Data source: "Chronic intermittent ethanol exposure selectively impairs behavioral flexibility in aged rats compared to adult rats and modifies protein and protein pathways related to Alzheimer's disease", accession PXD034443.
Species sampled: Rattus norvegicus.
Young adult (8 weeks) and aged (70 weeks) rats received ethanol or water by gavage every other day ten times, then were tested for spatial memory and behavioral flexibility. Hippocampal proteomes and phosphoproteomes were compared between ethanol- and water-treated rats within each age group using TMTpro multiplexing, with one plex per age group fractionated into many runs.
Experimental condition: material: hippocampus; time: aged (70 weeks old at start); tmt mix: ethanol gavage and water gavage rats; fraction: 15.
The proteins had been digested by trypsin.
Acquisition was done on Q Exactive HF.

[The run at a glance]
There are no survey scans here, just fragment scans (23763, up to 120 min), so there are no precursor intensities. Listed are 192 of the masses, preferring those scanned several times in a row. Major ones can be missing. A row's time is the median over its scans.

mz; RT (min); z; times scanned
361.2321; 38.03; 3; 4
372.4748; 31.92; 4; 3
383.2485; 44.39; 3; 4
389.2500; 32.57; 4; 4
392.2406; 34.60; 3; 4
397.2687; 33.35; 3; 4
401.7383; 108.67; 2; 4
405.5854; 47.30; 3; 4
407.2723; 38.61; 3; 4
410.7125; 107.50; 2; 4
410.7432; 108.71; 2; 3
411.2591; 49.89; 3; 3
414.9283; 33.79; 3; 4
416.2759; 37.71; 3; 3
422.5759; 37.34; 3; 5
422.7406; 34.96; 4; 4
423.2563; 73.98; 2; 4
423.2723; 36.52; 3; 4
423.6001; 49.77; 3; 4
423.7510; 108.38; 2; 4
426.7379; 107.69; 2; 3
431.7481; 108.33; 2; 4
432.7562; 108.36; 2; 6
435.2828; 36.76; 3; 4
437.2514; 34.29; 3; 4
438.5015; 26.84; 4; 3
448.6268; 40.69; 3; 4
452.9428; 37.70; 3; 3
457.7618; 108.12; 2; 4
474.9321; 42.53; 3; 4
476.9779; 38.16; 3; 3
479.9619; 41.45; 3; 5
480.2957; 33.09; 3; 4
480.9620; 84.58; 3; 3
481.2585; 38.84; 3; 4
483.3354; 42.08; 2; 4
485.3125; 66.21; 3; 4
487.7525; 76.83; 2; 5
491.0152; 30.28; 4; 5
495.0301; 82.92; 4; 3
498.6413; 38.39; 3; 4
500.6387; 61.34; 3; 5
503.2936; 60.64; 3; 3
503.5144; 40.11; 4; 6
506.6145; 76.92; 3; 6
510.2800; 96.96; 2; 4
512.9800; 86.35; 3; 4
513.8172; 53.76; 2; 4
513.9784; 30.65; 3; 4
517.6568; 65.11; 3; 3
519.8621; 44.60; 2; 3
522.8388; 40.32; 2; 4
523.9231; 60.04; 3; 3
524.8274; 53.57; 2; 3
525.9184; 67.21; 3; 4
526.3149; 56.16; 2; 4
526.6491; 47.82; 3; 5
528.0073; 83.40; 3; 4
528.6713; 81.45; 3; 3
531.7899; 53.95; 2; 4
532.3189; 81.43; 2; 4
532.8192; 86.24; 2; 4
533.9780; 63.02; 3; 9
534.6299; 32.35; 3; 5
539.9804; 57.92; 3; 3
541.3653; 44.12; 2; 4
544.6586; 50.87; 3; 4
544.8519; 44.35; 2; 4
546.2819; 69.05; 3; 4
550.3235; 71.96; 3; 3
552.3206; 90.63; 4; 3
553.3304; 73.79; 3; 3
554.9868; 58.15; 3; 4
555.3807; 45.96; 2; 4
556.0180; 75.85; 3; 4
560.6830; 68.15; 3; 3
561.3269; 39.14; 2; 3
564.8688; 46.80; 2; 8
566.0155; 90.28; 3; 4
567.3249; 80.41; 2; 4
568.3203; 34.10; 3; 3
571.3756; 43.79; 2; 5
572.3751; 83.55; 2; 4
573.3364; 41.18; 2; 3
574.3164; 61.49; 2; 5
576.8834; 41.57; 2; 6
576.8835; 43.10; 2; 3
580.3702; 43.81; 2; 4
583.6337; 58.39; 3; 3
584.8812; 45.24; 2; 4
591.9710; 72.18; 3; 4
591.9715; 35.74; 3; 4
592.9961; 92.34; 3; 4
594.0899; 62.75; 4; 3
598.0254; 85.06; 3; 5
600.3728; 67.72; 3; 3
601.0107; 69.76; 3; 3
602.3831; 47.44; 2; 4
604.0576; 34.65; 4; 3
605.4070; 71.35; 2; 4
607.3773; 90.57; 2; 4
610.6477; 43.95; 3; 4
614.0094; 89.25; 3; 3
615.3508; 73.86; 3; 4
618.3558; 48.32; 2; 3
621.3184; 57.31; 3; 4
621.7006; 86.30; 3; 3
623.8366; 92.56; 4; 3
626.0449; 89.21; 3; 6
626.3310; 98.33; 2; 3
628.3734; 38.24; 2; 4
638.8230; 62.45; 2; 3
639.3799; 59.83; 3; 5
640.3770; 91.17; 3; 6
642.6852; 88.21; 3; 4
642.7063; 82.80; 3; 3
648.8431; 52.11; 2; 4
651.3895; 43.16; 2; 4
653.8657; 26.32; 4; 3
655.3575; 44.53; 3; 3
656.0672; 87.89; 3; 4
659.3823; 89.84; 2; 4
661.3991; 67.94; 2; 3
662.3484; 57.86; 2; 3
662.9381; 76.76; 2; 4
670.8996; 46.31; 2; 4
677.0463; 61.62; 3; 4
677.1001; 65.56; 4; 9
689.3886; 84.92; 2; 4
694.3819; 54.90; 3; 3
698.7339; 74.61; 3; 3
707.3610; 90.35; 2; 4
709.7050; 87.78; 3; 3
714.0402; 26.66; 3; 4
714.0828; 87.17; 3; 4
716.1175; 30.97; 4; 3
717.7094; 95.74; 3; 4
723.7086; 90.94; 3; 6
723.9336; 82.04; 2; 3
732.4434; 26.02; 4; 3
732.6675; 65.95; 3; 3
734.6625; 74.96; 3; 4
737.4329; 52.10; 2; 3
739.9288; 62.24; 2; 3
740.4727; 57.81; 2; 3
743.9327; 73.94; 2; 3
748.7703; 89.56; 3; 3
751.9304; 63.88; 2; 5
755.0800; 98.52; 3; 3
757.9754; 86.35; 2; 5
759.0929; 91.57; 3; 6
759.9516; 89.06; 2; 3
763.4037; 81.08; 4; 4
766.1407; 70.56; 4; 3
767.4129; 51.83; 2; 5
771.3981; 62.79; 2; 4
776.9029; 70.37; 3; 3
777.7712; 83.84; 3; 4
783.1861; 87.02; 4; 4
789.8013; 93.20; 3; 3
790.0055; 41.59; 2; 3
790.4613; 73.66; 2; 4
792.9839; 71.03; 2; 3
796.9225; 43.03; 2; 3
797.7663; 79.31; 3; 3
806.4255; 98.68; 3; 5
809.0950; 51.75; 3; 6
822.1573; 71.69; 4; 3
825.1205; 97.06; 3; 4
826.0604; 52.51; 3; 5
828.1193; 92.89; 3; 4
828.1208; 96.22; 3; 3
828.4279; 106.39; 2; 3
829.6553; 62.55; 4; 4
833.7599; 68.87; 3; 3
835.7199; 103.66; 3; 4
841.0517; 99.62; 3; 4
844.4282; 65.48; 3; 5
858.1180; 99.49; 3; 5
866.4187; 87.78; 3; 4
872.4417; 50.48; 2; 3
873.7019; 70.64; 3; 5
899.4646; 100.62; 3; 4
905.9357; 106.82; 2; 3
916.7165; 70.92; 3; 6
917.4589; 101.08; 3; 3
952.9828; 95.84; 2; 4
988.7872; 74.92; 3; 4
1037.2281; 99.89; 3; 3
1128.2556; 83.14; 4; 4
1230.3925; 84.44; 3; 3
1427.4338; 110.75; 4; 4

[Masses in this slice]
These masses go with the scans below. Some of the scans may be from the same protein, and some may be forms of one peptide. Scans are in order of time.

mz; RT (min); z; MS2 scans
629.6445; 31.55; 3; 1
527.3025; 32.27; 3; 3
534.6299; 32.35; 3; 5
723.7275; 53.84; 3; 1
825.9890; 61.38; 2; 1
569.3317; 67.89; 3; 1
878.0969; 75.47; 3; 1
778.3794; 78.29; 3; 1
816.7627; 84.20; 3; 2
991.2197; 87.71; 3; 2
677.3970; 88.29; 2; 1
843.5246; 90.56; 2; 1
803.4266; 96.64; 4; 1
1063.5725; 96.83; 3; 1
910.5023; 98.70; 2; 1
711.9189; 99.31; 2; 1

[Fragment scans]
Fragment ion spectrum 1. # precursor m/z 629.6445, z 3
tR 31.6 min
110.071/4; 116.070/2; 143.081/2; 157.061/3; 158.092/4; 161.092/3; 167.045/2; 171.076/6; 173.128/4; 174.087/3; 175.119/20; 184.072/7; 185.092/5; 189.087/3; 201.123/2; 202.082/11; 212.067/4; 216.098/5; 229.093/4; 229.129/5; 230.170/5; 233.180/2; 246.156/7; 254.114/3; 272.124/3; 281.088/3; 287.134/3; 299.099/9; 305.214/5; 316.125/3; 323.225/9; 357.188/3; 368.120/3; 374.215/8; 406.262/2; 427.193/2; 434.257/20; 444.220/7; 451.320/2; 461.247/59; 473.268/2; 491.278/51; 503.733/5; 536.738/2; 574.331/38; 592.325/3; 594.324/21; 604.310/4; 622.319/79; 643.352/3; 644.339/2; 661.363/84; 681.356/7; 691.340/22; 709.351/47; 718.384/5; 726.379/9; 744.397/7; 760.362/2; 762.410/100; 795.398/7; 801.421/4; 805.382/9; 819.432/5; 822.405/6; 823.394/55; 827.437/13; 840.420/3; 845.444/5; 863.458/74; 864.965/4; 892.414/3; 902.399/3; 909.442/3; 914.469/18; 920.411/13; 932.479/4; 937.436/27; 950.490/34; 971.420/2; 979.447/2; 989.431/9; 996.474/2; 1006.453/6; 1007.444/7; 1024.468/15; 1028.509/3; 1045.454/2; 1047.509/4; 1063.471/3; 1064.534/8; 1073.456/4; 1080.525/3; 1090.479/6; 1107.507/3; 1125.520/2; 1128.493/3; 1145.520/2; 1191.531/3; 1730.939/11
Interpreted peaks:
| m/z | ion |
|---|---|
| 158.092 | y1-NH3 |
| 161.092 | int(ST-CO) |
| 171.076 | int(ST-H2O) |
| 173.128 | int(SI-CO) |
| 174.087 | int(SN-CO) |
| 175.119 | y1 |
| 184.072 | int(SN-H2O) |
| 189.087 | int(ST) |
| 201.123 | int(SI) |
| 202.082 | int(SN) |
| 216.098 | int(SQ) |
| 229.093 | int(NN) |
| 229.129 | y2-NH3 |
| 246.156 | y2 |
| 287.134 | int(SQA) |
| 305.214 | whole tag |
| 316.125 | int(SNN) |
| 357.188 | y3-NH3 |
| 374.215 | y3 |
| 406.262 | a1 |
| 434.257 | b1 |
| 444.220 | y4-NH3 |
| 461.247 | y4 |
| 473.268 | b2-H2O |
| 491.278 | b2 |
| 574.331 | y5 |
| 594.324 | a3 |
| 604.310 | b3-H2O |
| 622.319 | b3 |
| 643.352 | y6-H2O |
| 644.339 | y6-NH3 |
| 661.363 | y6 |
| 681.356 | a4 |
| 691.340 | b4-H2O |
| 709.351 | b4 |
| 744.397 | y7-H2O |
| 762.410 | y7 |
| 795.398 | a5 |
| 805.382 | b5-H2O |
| 823.394 | b5 |
| 845.444 | y8-H2O |
| 863.458 | y8 |
| 909.442 | a6 |
| 920.411 | b6-NH3 |
| 932.479 | y9-H2O |
| 937.436 | b6 |
| 950.490 | y9 |
| 996.474 | a7 |
| 1006.453 | b7-H2O |
| 1007.444 | b7-NH3 |
| 1024.468 | b7 |
| 1047.509 | y10-NH3 |
| 1064.534 | y10 |
| 1107.507 | b8-H2O |
| 1125.520 | b8 |
Likeliest peptide: [TMTpro]-EGMSNNSTTSISQAR, almost certain

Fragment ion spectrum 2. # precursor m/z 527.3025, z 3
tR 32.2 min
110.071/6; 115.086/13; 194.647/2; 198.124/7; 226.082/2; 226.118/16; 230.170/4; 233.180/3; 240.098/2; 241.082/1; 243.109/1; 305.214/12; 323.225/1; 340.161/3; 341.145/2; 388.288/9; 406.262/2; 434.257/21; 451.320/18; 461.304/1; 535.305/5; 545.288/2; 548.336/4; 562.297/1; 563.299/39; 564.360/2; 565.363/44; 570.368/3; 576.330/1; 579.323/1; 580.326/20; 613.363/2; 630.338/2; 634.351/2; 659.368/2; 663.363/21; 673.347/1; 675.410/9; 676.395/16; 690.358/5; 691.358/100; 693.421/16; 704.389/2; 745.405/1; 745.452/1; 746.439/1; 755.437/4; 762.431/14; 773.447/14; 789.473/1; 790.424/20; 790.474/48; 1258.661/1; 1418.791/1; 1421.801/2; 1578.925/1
Interpreted peaks:
| m/z | ion |
|---|---|
| 198.124 | int(PQ-CO) |
| 226.118 | int(PQ) |
| 243.109 | int(QN) |
| 305.214 | whole tag |
| 340.161 | int(PQN) |
| 406.262 | a1 |
| 434.257 | b1 |
| 451.320 | y1 |
| 535.305 | a2 |
| 545.288 | b2-H2O |
| 548.336 | y2-NH3 |
| 563.299 | b2 |
| 565.363 | y2 |
| 663.363 | a3 |
| 673.347 | b3-H2O |
| 675.410 | y3-H2O |
| 676.395 | y3-NH3 |
| 691.358 | b3 |
| 693.421 | y3 |
| 762.431 | a4 |
| 773.447 | y4-NH3 |
| 790.424 | b4 |
| 790.474 | y4 |
Likeliest peptide: [TMTpro]-EEQVPQNK[TMTpro], almost certain

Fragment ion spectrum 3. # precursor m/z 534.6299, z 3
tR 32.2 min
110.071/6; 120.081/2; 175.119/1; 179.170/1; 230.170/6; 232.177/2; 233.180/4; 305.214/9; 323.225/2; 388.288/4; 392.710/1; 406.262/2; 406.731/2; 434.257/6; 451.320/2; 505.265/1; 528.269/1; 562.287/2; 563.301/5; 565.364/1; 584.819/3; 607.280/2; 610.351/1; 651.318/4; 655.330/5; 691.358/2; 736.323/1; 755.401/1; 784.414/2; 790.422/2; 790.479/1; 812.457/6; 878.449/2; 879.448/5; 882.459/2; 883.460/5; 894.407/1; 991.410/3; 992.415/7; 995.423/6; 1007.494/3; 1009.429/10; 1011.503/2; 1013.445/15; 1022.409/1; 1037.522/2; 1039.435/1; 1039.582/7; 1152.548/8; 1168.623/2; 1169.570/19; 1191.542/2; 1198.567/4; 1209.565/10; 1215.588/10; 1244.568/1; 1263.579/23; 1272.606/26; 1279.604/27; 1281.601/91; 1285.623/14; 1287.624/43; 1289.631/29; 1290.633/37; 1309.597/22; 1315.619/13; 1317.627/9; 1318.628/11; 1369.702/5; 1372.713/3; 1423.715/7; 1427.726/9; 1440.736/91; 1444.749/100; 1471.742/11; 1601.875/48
Interpreted peaks: no assignments
Likeliest peptide: unassigned

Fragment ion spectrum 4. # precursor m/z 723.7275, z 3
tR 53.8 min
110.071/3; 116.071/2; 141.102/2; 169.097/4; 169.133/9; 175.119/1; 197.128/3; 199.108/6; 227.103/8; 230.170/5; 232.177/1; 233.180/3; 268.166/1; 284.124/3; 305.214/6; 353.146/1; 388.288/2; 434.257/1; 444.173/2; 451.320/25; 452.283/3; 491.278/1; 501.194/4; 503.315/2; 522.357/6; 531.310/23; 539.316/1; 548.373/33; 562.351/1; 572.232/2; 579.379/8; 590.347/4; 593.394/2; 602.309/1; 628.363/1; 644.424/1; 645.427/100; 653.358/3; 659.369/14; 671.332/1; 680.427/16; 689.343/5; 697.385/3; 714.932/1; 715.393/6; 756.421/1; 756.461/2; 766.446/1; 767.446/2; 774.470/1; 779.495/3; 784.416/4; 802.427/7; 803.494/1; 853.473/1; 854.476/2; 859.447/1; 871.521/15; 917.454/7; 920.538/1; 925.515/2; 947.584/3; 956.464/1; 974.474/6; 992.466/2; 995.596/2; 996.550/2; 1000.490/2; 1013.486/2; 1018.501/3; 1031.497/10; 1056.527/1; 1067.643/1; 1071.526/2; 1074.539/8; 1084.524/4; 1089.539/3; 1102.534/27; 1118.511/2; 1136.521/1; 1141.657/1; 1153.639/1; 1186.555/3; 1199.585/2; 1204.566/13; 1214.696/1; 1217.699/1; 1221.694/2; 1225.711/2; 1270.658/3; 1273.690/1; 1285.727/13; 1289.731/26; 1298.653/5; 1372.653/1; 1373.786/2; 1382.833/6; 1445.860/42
Interpreted peaks:
| m/z | ion |
|---|---|
| 141.102 | int(AP-CO) |
| 169.097 | int(AP) |
| 169.133 | int(PV-CO) |
| 197.128 | int(PV) |
| 199.108 | int(EP-CO) |
| 227.103 | int(EP) |
| 268.166 | int(APV) |
| 305.214 | whole tag |
| 444.173 | int(PSSGD) |
| 451.320 | y1 |
| 501.194 | int(PSSGDG) |
| 503.315 | a2 |
| 531.310 | b2 |
| 548.373 | y2 |
| 628.363 | b3 |
| 645.427 | y3 |
| 697.385 | b4-H2O |
| 715.393 | b4 |
| 756.461 | y4-H2O |
| 774.470 | y4 |
| 784.416 | b5-H2O |
| 802.427 | b5 |
| 859.447 | b6 |
| 871.521 | y5 |
| 956.464 | b7-H2O |
| 974.474 | b7 |
| 1013.486 | b8-H2O |
| 1031.497 | b8 |
| 1067.643 | y7 |
| 1074.539 | a9 |
| 1084.524 | b9-H2O |
| 1102.534 | b9 |
| 1199.585 | b10 |
| 1270.658 | a11 |
| 1298.653 | b11 |
Likeliest peptide: [TMTpro]-PEPSSGDGAPVPEPPK[TMTpro], almost certain

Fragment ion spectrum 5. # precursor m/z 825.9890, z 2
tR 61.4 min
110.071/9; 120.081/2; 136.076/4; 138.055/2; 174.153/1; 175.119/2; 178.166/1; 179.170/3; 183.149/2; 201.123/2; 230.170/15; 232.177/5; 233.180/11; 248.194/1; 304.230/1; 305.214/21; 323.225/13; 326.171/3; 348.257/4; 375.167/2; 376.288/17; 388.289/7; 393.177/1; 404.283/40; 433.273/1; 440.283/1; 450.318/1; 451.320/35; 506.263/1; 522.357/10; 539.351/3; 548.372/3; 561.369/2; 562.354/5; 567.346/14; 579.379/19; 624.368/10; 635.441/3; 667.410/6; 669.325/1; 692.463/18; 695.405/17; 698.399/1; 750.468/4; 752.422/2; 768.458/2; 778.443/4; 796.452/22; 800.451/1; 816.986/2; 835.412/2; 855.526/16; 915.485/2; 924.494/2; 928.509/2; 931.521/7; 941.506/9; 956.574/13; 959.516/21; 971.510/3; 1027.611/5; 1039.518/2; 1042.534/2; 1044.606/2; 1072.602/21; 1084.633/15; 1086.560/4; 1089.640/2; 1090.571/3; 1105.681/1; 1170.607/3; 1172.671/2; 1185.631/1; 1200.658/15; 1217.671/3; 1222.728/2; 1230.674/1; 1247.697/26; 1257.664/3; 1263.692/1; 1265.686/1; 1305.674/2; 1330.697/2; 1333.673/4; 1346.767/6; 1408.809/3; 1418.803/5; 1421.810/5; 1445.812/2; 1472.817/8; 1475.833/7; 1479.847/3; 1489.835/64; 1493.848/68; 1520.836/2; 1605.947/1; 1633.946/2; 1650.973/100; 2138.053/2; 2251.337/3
Interpreted peaks:
| m/z | ion |
|---|---|
| 136.076 | Imm-Y |
| 305.214 | whole tag |
| 376.288 | a1 |
| 393.177 | int(YGAT) |
| 404.283 | b1 |
| 451.320 | y1 |
| 506.263 | int(TYLQ) |
| 539.351 | a2 |
| 561.369 | y2-H2O |
| 562.354 | y2-NH3 |
| 567.346 | b2 |
| 579.379 | y2 |
| 624.368 | b3 |
| 667.410 | a4 |
| 692.463 | y3 |
| 695.405 | b4 |
| 768.458 | a5 |
| 778.443 | b5-H2O |
| 796.452 | b5 |
| 816.986 | precursor-H2O^2 |
| 855.526 | y4 |
| 931.521 | a6 |
| 941.506 | b6-H2O |
| 956.574 | y5 |
| 959.516 | b6 |
| 1027.611 | y6 |
| 1044.606 | a7 |
| 1072.602 | b7 |
| 1084.633 | y7 |
| 1172.671 | a8 |
| 1200.658 | b8 |
| 1230.674 | y8-NH3 |
| 1247.697 | y8 |
| 1650.973 | precursor |
Likeliest peptide: [TMTpro]-VYGATYLQK[TMTpro], almost certain

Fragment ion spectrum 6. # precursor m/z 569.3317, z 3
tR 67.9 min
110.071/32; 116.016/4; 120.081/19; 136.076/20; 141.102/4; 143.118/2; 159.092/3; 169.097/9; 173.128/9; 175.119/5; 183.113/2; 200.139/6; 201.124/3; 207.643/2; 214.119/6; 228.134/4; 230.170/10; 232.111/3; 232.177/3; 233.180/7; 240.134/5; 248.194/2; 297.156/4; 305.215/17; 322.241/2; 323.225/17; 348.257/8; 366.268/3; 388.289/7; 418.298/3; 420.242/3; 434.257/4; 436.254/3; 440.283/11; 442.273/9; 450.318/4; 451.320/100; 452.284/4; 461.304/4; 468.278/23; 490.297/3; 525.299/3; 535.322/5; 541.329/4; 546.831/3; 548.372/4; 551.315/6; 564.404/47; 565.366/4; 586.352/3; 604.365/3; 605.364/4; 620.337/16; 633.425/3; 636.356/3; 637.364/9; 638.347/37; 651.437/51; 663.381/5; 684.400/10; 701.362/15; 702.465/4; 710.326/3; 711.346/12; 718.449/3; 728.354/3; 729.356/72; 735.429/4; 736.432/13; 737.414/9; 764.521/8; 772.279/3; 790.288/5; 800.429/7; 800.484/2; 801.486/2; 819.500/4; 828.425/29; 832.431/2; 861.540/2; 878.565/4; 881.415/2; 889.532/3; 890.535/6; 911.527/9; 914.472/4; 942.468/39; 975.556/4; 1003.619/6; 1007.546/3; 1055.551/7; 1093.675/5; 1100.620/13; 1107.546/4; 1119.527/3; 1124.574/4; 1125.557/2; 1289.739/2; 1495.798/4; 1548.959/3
Interpreted peaks:
| m/z | ion |
|---|---|
| 136.076 | Imm-Y |
| 173.128 | int(LS-CO) |
| 183.113 | int(LS-H2O) |
| 200.139 | int(NL-CO) |
| 201.124 | int(LS) |
| 214.119 | int(VN) |
| 228.134 | int(NL) |
| 305.215 | whole tag |
| 440.283 | a1 |
| 451.320 | y1 |
| 468.278 | b1 |
| 541.329 | a2 |
| 551.315 | b2-H2O |
| 564.404 | y2 |
| 633.425 | y3-H2O |
| 651.437 | y3 |
| 701.362 | a3 |
| 711.346 | b3-H2O |
| 729.356 | b3 |
| 764.521 | y4 |
| 800.429 | a4 |
| 828.425 | b4 |
| 861.540 | y5-NH3 |
| 878.565 | y5 |
| 914.472 | a5 |
| 942.468 | b5 |
| 1055.551 | b6 |
| 1124.574 | b7-H2O |
| 1125.557 | b7-NH3 |
Likeliest peptide: [TMTpro]-YTC[Carbamidomethyl]VNLSIK[TMTpro], almost certain

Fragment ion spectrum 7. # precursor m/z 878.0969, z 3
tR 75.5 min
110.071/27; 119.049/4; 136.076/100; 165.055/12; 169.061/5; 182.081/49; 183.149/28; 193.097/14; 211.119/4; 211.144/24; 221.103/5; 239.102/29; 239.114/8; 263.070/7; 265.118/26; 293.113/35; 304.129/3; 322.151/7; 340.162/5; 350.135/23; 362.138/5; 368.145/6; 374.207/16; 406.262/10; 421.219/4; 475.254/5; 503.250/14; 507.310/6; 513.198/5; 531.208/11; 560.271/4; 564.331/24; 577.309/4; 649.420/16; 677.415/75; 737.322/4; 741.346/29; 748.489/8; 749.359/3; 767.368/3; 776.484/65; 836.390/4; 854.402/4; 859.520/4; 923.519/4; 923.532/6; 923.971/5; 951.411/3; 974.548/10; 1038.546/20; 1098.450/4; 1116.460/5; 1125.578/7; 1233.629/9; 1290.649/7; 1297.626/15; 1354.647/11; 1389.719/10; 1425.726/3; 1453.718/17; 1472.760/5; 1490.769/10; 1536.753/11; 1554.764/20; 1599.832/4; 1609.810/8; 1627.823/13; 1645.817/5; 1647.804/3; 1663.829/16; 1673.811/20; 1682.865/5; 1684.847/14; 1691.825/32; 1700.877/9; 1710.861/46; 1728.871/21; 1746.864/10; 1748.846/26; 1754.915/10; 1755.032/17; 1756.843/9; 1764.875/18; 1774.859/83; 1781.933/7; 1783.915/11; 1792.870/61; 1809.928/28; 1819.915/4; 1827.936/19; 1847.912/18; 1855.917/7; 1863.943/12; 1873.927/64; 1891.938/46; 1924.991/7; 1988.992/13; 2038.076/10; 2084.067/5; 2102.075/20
Interpreted peaks: no assignments
Likeliest peptide: unknown

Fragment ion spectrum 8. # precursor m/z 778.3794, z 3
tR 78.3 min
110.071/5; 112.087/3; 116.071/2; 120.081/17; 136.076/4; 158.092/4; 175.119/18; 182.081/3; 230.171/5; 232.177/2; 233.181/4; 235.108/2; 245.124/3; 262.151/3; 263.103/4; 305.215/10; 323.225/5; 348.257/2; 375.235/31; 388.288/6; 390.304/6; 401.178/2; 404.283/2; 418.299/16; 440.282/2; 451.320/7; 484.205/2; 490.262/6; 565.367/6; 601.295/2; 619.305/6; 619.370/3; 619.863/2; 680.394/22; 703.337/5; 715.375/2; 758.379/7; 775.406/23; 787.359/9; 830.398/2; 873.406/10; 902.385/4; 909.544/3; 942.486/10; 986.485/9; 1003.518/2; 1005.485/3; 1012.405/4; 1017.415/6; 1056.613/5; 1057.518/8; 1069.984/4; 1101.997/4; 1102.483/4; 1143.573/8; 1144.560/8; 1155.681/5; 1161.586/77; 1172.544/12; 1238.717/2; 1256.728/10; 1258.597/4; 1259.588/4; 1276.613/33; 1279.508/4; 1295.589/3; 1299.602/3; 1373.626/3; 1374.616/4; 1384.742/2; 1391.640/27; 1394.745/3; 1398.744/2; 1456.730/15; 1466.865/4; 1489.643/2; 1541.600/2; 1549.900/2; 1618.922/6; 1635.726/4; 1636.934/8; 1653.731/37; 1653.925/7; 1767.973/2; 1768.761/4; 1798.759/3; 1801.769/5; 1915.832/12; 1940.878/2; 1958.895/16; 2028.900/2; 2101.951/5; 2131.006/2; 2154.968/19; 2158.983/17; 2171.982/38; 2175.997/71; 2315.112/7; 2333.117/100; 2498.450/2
Interpreted peaks:
| m/z | ion |
|---|---|
| 112.087 | Imm-R-NH3 |
| 120.081 | Imm-F |
| 158.092 | y1-NH3 |
| 175.119 | y1 |
| 235.108 | int(FD-CO) |
| 245.124 | y2-NH3 |
| 262.151 | y2 |
| 263.103 | int(FD) |
| 305.215 | whole tag |
| 375.235 | y3 |
| 390.304 | a1 |
| 401.178 | int(DRE) |
| 418.299 | b1 |
| 490.262 | y4 |
| 565.367 | b2 |
| 601.295 | y5-H2O |
| 619.305 | y5 |
| 680.394 | b3 |
| 758.379 | y6-NH3 |
| 775.406 | y6 |
| 873.406 | y7-NH3 |
| 942.486 | b5 |
| 986.485 | y8-NH3 |
| 1003.518 | y8 |
| 1057.518 | b6 |
| 1143.573 | y10-H2O |
| 1144.560 | y10-NH3 |
| 1161.586 | y10 |
| 1172.544 | b7 |
| 1258.597 | y11-H2O |
| 1259.588 | y11-NH3 |
| 1276.613 | y11 |
| 1373.626 | y12-H2O |
| 1374.616 | y12-NH3 |
| 1391.640 | y12 |
| 1489.643 | y13-NH3 |
| 1635.726 | y14-H2O |
| 1653.731 | y14 |
| 1768.761 | y15 |
| 1915.832 | y16 |
| 1940.878 | b14-H2O |
| 1958.895 | b14 |
| 2333.117 | precursor |
Likeliest peptide: [TMTpro]-IFDFDDDGTLDREDLSR, almost certain

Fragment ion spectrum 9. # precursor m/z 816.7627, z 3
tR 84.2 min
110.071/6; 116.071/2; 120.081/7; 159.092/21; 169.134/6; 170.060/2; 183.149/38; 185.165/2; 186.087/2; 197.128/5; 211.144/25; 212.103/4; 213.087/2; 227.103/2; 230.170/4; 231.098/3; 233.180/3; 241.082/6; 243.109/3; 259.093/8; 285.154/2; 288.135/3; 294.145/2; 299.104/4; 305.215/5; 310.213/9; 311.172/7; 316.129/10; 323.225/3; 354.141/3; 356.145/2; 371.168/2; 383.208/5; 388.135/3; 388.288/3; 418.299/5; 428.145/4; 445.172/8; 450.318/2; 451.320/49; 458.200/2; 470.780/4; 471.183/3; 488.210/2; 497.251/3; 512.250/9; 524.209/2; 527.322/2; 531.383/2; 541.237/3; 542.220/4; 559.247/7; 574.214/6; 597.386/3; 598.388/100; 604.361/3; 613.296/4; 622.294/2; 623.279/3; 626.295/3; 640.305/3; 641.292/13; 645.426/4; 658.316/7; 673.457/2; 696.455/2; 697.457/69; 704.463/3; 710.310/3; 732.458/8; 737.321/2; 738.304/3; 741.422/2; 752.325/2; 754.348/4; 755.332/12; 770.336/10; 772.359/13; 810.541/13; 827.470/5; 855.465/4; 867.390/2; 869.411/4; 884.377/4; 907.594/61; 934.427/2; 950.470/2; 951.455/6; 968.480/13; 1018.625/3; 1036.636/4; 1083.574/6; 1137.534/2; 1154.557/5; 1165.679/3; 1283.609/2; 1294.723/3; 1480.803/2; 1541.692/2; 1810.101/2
Interpreted peaks:
| m/z | ion |
|---|---|
| 120.081 | Imm-F |
| 159.092 | Imm-W |
| 169.134 | int(PV-CO) |
| 183.149 | int(PI-CO) |
| 186.087 | int(QG) |
| 197.128 | int(PV) |
| 211.144 | int(PI) |
| 212.103 | int(NP) |
| 227.103 | int(EP) |
| 231.098 | int(EE-CO) |
| 241.082 | int(EE-H2O) |
| 243.109 | int(GNA) |
| 259.093 | int(EE) |
| 285.154 | int(NAV) |
| 288.135 | int(WE-CO) |
| 305.215 | whole tag |
| 310.213 | int(PIV) |
| 311.172 | int(VNP) |
| 316.129 | int(WE) |
| 356.145 | int(EEP) |
| 371.168 | int(QGNA) |
| 383.208 | int(PVW) |
| 388.135 | int(EEE) |
| 445.172 | int(WEE) |
| 451.320 | y1 |
| 471.183 | b5-NH3 |
| 488.210 | b5 |
| 497.251 | int(NPVW) |
| 512.250 | int(PVWE) |
| 541.237 | b6-H2O |
| 542.220 | b6-NH3 |
| 559.247 | b6 |
| 574.214 | int(WEEE) |
| 598.388 | y2 |
| 640.305 | b7-H2O |
| 641.292 | b7-NH3 |
| 658.316 | b7 |
| 697.457 | y3 |
| 754.348 | b8-H2O |
| 755.332 | b8-NH3 |
| 770.336 | int(PVWEEE) |
| 772.359 | b8 |
| 810.541 | y4 |
| 869.411 | b9 |
| 907.594 | y5 |
| 950.470 | b10-H2O |
| 951.455 | b10-NH3 |
| 968.480 | b10 |
| 1018.625 | y6-H2O |
| 1036.636 | y6 |
| 1137.534 | b11-NH3 |
| 1154.557 | b11 |
| 1165.679 | y7 |
| 1283.609 | b12 |
| 1294.723 | y8 |
| 1480.803 | y9 |
| 1541.692 | b14 |
Likeliest peptide: TSQGNAVNPVWEEEPIVFK[TMTpro], almost certain

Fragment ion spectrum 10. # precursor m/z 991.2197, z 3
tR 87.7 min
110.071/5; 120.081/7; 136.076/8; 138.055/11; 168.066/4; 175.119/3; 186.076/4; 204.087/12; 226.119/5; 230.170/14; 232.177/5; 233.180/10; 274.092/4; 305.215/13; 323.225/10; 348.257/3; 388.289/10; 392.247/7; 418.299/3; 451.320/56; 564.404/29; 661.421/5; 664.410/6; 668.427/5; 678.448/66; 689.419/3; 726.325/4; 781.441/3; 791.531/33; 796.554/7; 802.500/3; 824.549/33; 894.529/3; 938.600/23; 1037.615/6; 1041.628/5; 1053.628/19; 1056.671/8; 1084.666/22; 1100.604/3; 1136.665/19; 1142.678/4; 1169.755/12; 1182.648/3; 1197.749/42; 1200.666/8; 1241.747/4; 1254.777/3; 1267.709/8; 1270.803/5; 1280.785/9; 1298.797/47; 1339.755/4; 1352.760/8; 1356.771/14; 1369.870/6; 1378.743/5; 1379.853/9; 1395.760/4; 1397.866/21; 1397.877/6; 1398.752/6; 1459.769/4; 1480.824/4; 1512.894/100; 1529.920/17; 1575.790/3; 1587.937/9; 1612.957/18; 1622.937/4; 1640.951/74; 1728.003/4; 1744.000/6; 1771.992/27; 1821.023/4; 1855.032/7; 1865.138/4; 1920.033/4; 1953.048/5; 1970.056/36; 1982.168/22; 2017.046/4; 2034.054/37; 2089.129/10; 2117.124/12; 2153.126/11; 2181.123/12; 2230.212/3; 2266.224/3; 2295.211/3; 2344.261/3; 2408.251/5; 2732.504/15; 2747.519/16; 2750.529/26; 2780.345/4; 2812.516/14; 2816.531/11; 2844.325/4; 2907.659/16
Interpreted peaks:
| m/z | ion |
|---|---|
| 120.081 | Imm-F |
| 136.076 | Imm-Y |
| 305.215 | whole tag |
| 392.247 | b1 |
| 451.320 | y1 |
| 564.404 | y2 |
| 661.421 | y3-NH3 |
| 678.448 | y3 |
| 791.531 | y4 |
| 796.554 | a2 |
| 824.549 | b2 |
| 938.600 | y5 |
| 1053.628 | y6 |
| 1056.671 | a4 |
| 1084.666 | b4 |
| 1136.665 | y7-CH4SO |
| 1169.755 | a5 |
| 1182.648 | y7-H2O |
| 1197.749 | b5 |
| 1200.666 | y7 |
| 1267.709 | y8-CH4SO |
| 1270.803 | a6 |
| 1280.785 | b6-H2O |
| 1298.797 | b6 |
| 1369.870 | a7 |
| 1379.853 | b7-H2O |
| 1395.760 | y9-CH4SO |
| 1397.866 | b7 |
| 1459.769 | y9 |
| 1512.894 | b8 |
| 1612.957 | a9 |
| 1622.937 | b9-H2O |
| 1640.951 | b9 |
| 1744.000 | a10 |
| 1771.992 | b10 |
| 1855.032 | b11-CH4SO |
| 1970.056 | b12-CH4SO |
| 2017.046 | b12-NH3 |
| 2034.054 | b12 |
| 2117.124 | b13-CH4SO |
| 2153.126 | a13 |
| 2181.123 | b13 |
| 2230.212 | b14-CH4SO |
| 2344.261 | b15-CH4SO |
| 2408.251 | b15 |
Likeliest peptide: [TMTpro]-SK[TMTpro]PYLTVDQMM[Oxidation]DFINLK[TMTpro], almost certain

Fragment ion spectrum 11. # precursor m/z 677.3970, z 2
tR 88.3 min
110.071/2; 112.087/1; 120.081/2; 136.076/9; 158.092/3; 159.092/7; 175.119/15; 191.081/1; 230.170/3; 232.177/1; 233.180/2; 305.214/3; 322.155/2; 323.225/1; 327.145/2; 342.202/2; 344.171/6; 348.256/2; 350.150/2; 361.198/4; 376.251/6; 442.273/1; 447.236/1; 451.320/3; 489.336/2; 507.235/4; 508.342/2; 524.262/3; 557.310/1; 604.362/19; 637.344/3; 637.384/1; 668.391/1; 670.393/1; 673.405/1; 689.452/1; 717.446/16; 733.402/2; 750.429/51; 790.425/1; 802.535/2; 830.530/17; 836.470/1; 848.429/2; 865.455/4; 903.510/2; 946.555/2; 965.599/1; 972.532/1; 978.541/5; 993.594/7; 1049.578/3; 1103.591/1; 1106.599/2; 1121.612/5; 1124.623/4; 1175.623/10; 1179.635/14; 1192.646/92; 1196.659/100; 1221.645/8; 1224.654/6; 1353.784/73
Interpreted peaks:
| m/z | ion |
|---|---|
| 112.087 | Imm-R-NH3 |
| 136.076 | Imm-Y |
| 158.092 | y1-NH3 |
| 159.092 | Imm-W |
| 175.119 | y1 |
| 305.214 | whole tag |
| 342.202 | int(IDL) |
| 344.171 | y2-NH3 |
| 348.256 | a1 |
| 361.198 | y2 |
| 376.251 | b1 |
| 489.336 | b2 |
| 507.235 | y3-NH3 |
| 524.262 | y3 |
| 604.362 | b3 |
| 637.344 | y4 |
| 668.391 | precursor-H2O^2 |
| 689.452 | a4 |
| 717.446 | b4 |
| 733.402 | y5-NH3 |
| 750.429 | y5 |
| 802.535 | a5 |
| 830.530 | b5 |
| 848.429 | y6-NH3 |
| 865.455 | y6 |
| 965.599 | a6 |
| 978.541 | y7 |
| 993.594 | b6 |
| 1353.784 | precursor |
Likeliest peptide: [TMTpro]-AIDLLYWR, almost certain

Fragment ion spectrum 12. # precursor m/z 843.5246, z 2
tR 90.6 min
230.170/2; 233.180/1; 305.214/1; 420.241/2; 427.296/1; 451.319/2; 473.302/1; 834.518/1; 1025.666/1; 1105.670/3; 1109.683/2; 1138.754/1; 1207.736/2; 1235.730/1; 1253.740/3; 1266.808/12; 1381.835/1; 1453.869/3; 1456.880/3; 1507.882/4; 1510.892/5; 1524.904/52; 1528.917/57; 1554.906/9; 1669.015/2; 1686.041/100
Interpreted peaks: no assignments
Likeliest peptide: no peptide assigned

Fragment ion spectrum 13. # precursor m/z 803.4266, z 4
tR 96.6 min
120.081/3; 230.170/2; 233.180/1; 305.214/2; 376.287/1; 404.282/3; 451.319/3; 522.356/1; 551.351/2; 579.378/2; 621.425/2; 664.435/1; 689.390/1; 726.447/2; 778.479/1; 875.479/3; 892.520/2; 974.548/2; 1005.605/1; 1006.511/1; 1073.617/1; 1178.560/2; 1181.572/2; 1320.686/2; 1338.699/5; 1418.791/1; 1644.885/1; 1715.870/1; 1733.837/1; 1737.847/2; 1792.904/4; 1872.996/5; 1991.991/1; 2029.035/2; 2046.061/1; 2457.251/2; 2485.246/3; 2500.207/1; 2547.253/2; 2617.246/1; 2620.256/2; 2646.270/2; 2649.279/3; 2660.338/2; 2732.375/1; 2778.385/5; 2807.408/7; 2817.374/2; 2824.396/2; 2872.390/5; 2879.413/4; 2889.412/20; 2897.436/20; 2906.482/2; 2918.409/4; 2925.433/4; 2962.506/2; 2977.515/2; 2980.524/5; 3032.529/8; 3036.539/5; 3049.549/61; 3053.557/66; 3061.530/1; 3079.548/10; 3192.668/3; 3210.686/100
Interpreted peaks: no assignments
Likeliest peptide: no reliable match

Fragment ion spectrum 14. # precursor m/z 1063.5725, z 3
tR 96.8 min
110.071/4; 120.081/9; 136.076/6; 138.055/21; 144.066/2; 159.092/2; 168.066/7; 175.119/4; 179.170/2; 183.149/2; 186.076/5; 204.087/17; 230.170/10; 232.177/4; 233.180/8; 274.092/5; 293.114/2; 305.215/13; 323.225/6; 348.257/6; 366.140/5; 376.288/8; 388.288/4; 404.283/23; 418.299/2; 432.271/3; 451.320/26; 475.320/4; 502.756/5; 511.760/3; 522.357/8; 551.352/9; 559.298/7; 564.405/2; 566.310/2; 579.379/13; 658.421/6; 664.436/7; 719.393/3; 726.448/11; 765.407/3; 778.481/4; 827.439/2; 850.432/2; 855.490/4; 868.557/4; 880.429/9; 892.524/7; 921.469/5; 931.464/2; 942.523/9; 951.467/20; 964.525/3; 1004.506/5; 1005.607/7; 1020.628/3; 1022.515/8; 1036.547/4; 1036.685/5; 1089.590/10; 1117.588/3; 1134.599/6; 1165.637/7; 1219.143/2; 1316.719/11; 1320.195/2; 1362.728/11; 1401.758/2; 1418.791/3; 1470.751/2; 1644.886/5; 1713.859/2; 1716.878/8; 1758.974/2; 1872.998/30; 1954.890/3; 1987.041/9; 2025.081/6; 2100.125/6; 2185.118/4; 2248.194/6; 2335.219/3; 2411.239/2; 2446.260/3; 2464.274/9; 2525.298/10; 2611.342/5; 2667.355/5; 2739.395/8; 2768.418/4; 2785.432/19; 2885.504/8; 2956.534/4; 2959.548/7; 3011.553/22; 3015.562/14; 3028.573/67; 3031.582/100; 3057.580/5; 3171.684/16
Interpreted peaks:
| m/z | ion |
|---|---|
| 120.081 | Imm-F |
| 305.215 | whole tag |
| 376.288 | a1 |
| 404.283 | b1 |
| 451.320 | y1 |
| 522.357 | y2 |
| 551.352 | b2 |
| 579.379 | y3 |
| 664.436 | b3 |
| 726.448 | y4 |
| 778.481 | b4 |
| 855.490 | y5 |
| 892.524 | b5 |
| 942.523 | y6 |
| 1005.607 | b6 |
| 1089.590 | y7 |
| 1165.637 | b7 |
| 1316.719 | y9 |
| 1401.758 | b9-NH3 |
| 1418.791 | b9 |
| 1644.886 | b11 |
| 1872.998 | b13 |
| 1987.041 | b14 |
| 2100.125 | b15 |
| 2411.239 | y18 |
| 2446.260 | b18-NH3 |
| 2525.298 | y19 |
| 2667.355 | b20 |
| 2768.418 | y21-NH3 |
| 2785.432 | y21 |
Likeliest peptide: [TMTpro]-VFLNNLC[Carbamidomethyl]PRPEIDNIFSEFGAK[TMTpro], almost certain

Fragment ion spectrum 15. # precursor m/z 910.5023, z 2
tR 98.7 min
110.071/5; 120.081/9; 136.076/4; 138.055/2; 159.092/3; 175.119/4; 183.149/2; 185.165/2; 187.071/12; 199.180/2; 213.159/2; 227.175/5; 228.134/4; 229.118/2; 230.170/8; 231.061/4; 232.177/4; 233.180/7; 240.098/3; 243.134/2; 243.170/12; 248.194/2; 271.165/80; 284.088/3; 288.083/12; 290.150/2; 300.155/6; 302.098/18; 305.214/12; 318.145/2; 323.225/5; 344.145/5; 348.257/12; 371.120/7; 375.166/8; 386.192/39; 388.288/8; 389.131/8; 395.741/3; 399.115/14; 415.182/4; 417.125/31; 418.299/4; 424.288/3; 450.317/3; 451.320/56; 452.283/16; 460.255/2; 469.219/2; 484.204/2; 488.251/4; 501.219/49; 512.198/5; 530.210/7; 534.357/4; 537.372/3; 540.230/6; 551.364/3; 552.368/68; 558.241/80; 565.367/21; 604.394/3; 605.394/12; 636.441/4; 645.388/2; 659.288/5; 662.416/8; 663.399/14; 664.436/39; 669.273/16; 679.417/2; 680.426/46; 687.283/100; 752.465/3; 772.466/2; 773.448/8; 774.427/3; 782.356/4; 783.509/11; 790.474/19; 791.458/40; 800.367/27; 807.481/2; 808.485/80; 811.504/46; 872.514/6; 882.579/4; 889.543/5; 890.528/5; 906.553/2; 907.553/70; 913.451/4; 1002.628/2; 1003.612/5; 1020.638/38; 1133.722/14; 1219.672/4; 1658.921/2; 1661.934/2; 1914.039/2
Interpreted peaks: no assignments
Likeliest peptide: no reliable match

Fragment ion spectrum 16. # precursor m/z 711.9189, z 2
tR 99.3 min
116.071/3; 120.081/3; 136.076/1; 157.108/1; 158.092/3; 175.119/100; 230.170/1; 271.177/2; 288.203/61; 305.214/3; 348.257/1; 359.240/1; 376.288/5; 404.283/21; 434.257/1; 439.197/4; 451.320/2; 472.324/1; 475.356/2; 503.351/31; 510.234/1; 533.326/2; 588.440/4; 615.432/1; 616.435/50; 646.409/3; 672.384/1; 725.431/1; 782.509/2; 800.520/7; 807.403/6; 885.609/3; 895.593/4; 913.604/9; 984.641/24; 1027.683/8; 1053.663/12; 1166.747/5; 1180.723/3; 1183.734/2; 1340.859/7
Interpreted peaks:
| m/z | ion |
|---|---|
| 157.108 | y1-H2O |
| 158.092 | y1-NH3 |
| 175.119 | y1 |
| 271.177 | y2-NH3 |
| 288.203 | y2 |
| 305.214 | whole tag |
| 376.288 | a1 |
| 404.283 | b1 |
| 439.197 | y3 |
| 475.356 | a2 |
| 503.351 | b2 |
| 510.234 | y4 |
| 588.440 | a3 |
| 616.435 | b3 |
| 782.509 | b5-H2O |
| 800.520 | b5 |
| 807.403 | y7 |
| 885.609 | a6 |
| 895.593 | b6-H2O |
| 913.604 | b6 |
| 984.641 | b7 |
Likeliest peptide: [TMTpro]-VVLPSLAC[Trioxidation]LR, highly likely

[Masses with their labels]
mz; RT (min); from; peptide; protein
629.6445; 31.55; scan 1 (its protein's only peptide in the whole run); [TMTpro]-EGMSNNSTTSISQAR; Gng4 (rests on one peptide)
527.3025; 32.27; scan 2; [TMTpro]-EEQVPQNK[TMTpro]; Ldha
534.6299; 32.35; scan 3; unlabelled; -
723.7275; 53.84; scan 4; [TMTpro]-PEPSSGDGAPVPEPPK[TMTpro]; Rtn1
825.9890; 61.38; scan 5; [TMTpro]-VYGATYLQK[TMTpro]; Nf1
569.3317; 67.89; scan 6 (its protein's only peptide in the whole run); [TMTpro]-YTC[Carbamidomethyl]VNLSIK[TMTpro]; Gsdmd (rests on one peptide)
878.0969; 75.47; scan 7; unlabelled; -
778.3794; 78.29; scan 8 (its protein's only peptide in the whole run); [TMTpro]-IFDFDDDGTLDREDLSR; Cib1 (rests on one peptide)
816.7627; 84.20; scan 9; TSQGNAVNPVWEEEPIVFK[TMTpro]; Plcb1
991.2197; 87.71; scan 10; [TMTpro]-SK[TMTpro]PYLTVDQMM[Oxidation]DFINLK[TMTpro]; Plcb1
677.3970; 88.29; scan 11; [TMTpro]-AIDLLYWR; Rtn1
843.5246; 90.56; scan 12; unlabelled; -
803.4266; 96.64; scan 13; unlabelled; -
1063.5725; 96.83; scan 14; [TMTpro]-VFLNNLC[Carbamidomethyl]PRPEIDNIFSEFGAK[TMTpro]; Plcb1
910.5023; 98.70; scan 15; unlabelled; -
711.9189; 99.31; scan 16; [TMTpro]-VVLPSLAC[Trioxidation]LR; Plcb1

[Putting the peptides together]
- Scans 4 and 11: 2 peptides of Reticulon-1 (Rtn1, Q64548). These scans cover residues 533-548 and 590-597 of its 777 residues.
- Scans 9, 10, 14 and 16: 4 peptides of 1-phosphatidylinositol 4,5-bisphosphate phosphodiesterase beta-1 (Plcb1, P10687). These scans cover residues 214-252, 717-735 and 737-746 of its 1216 residues.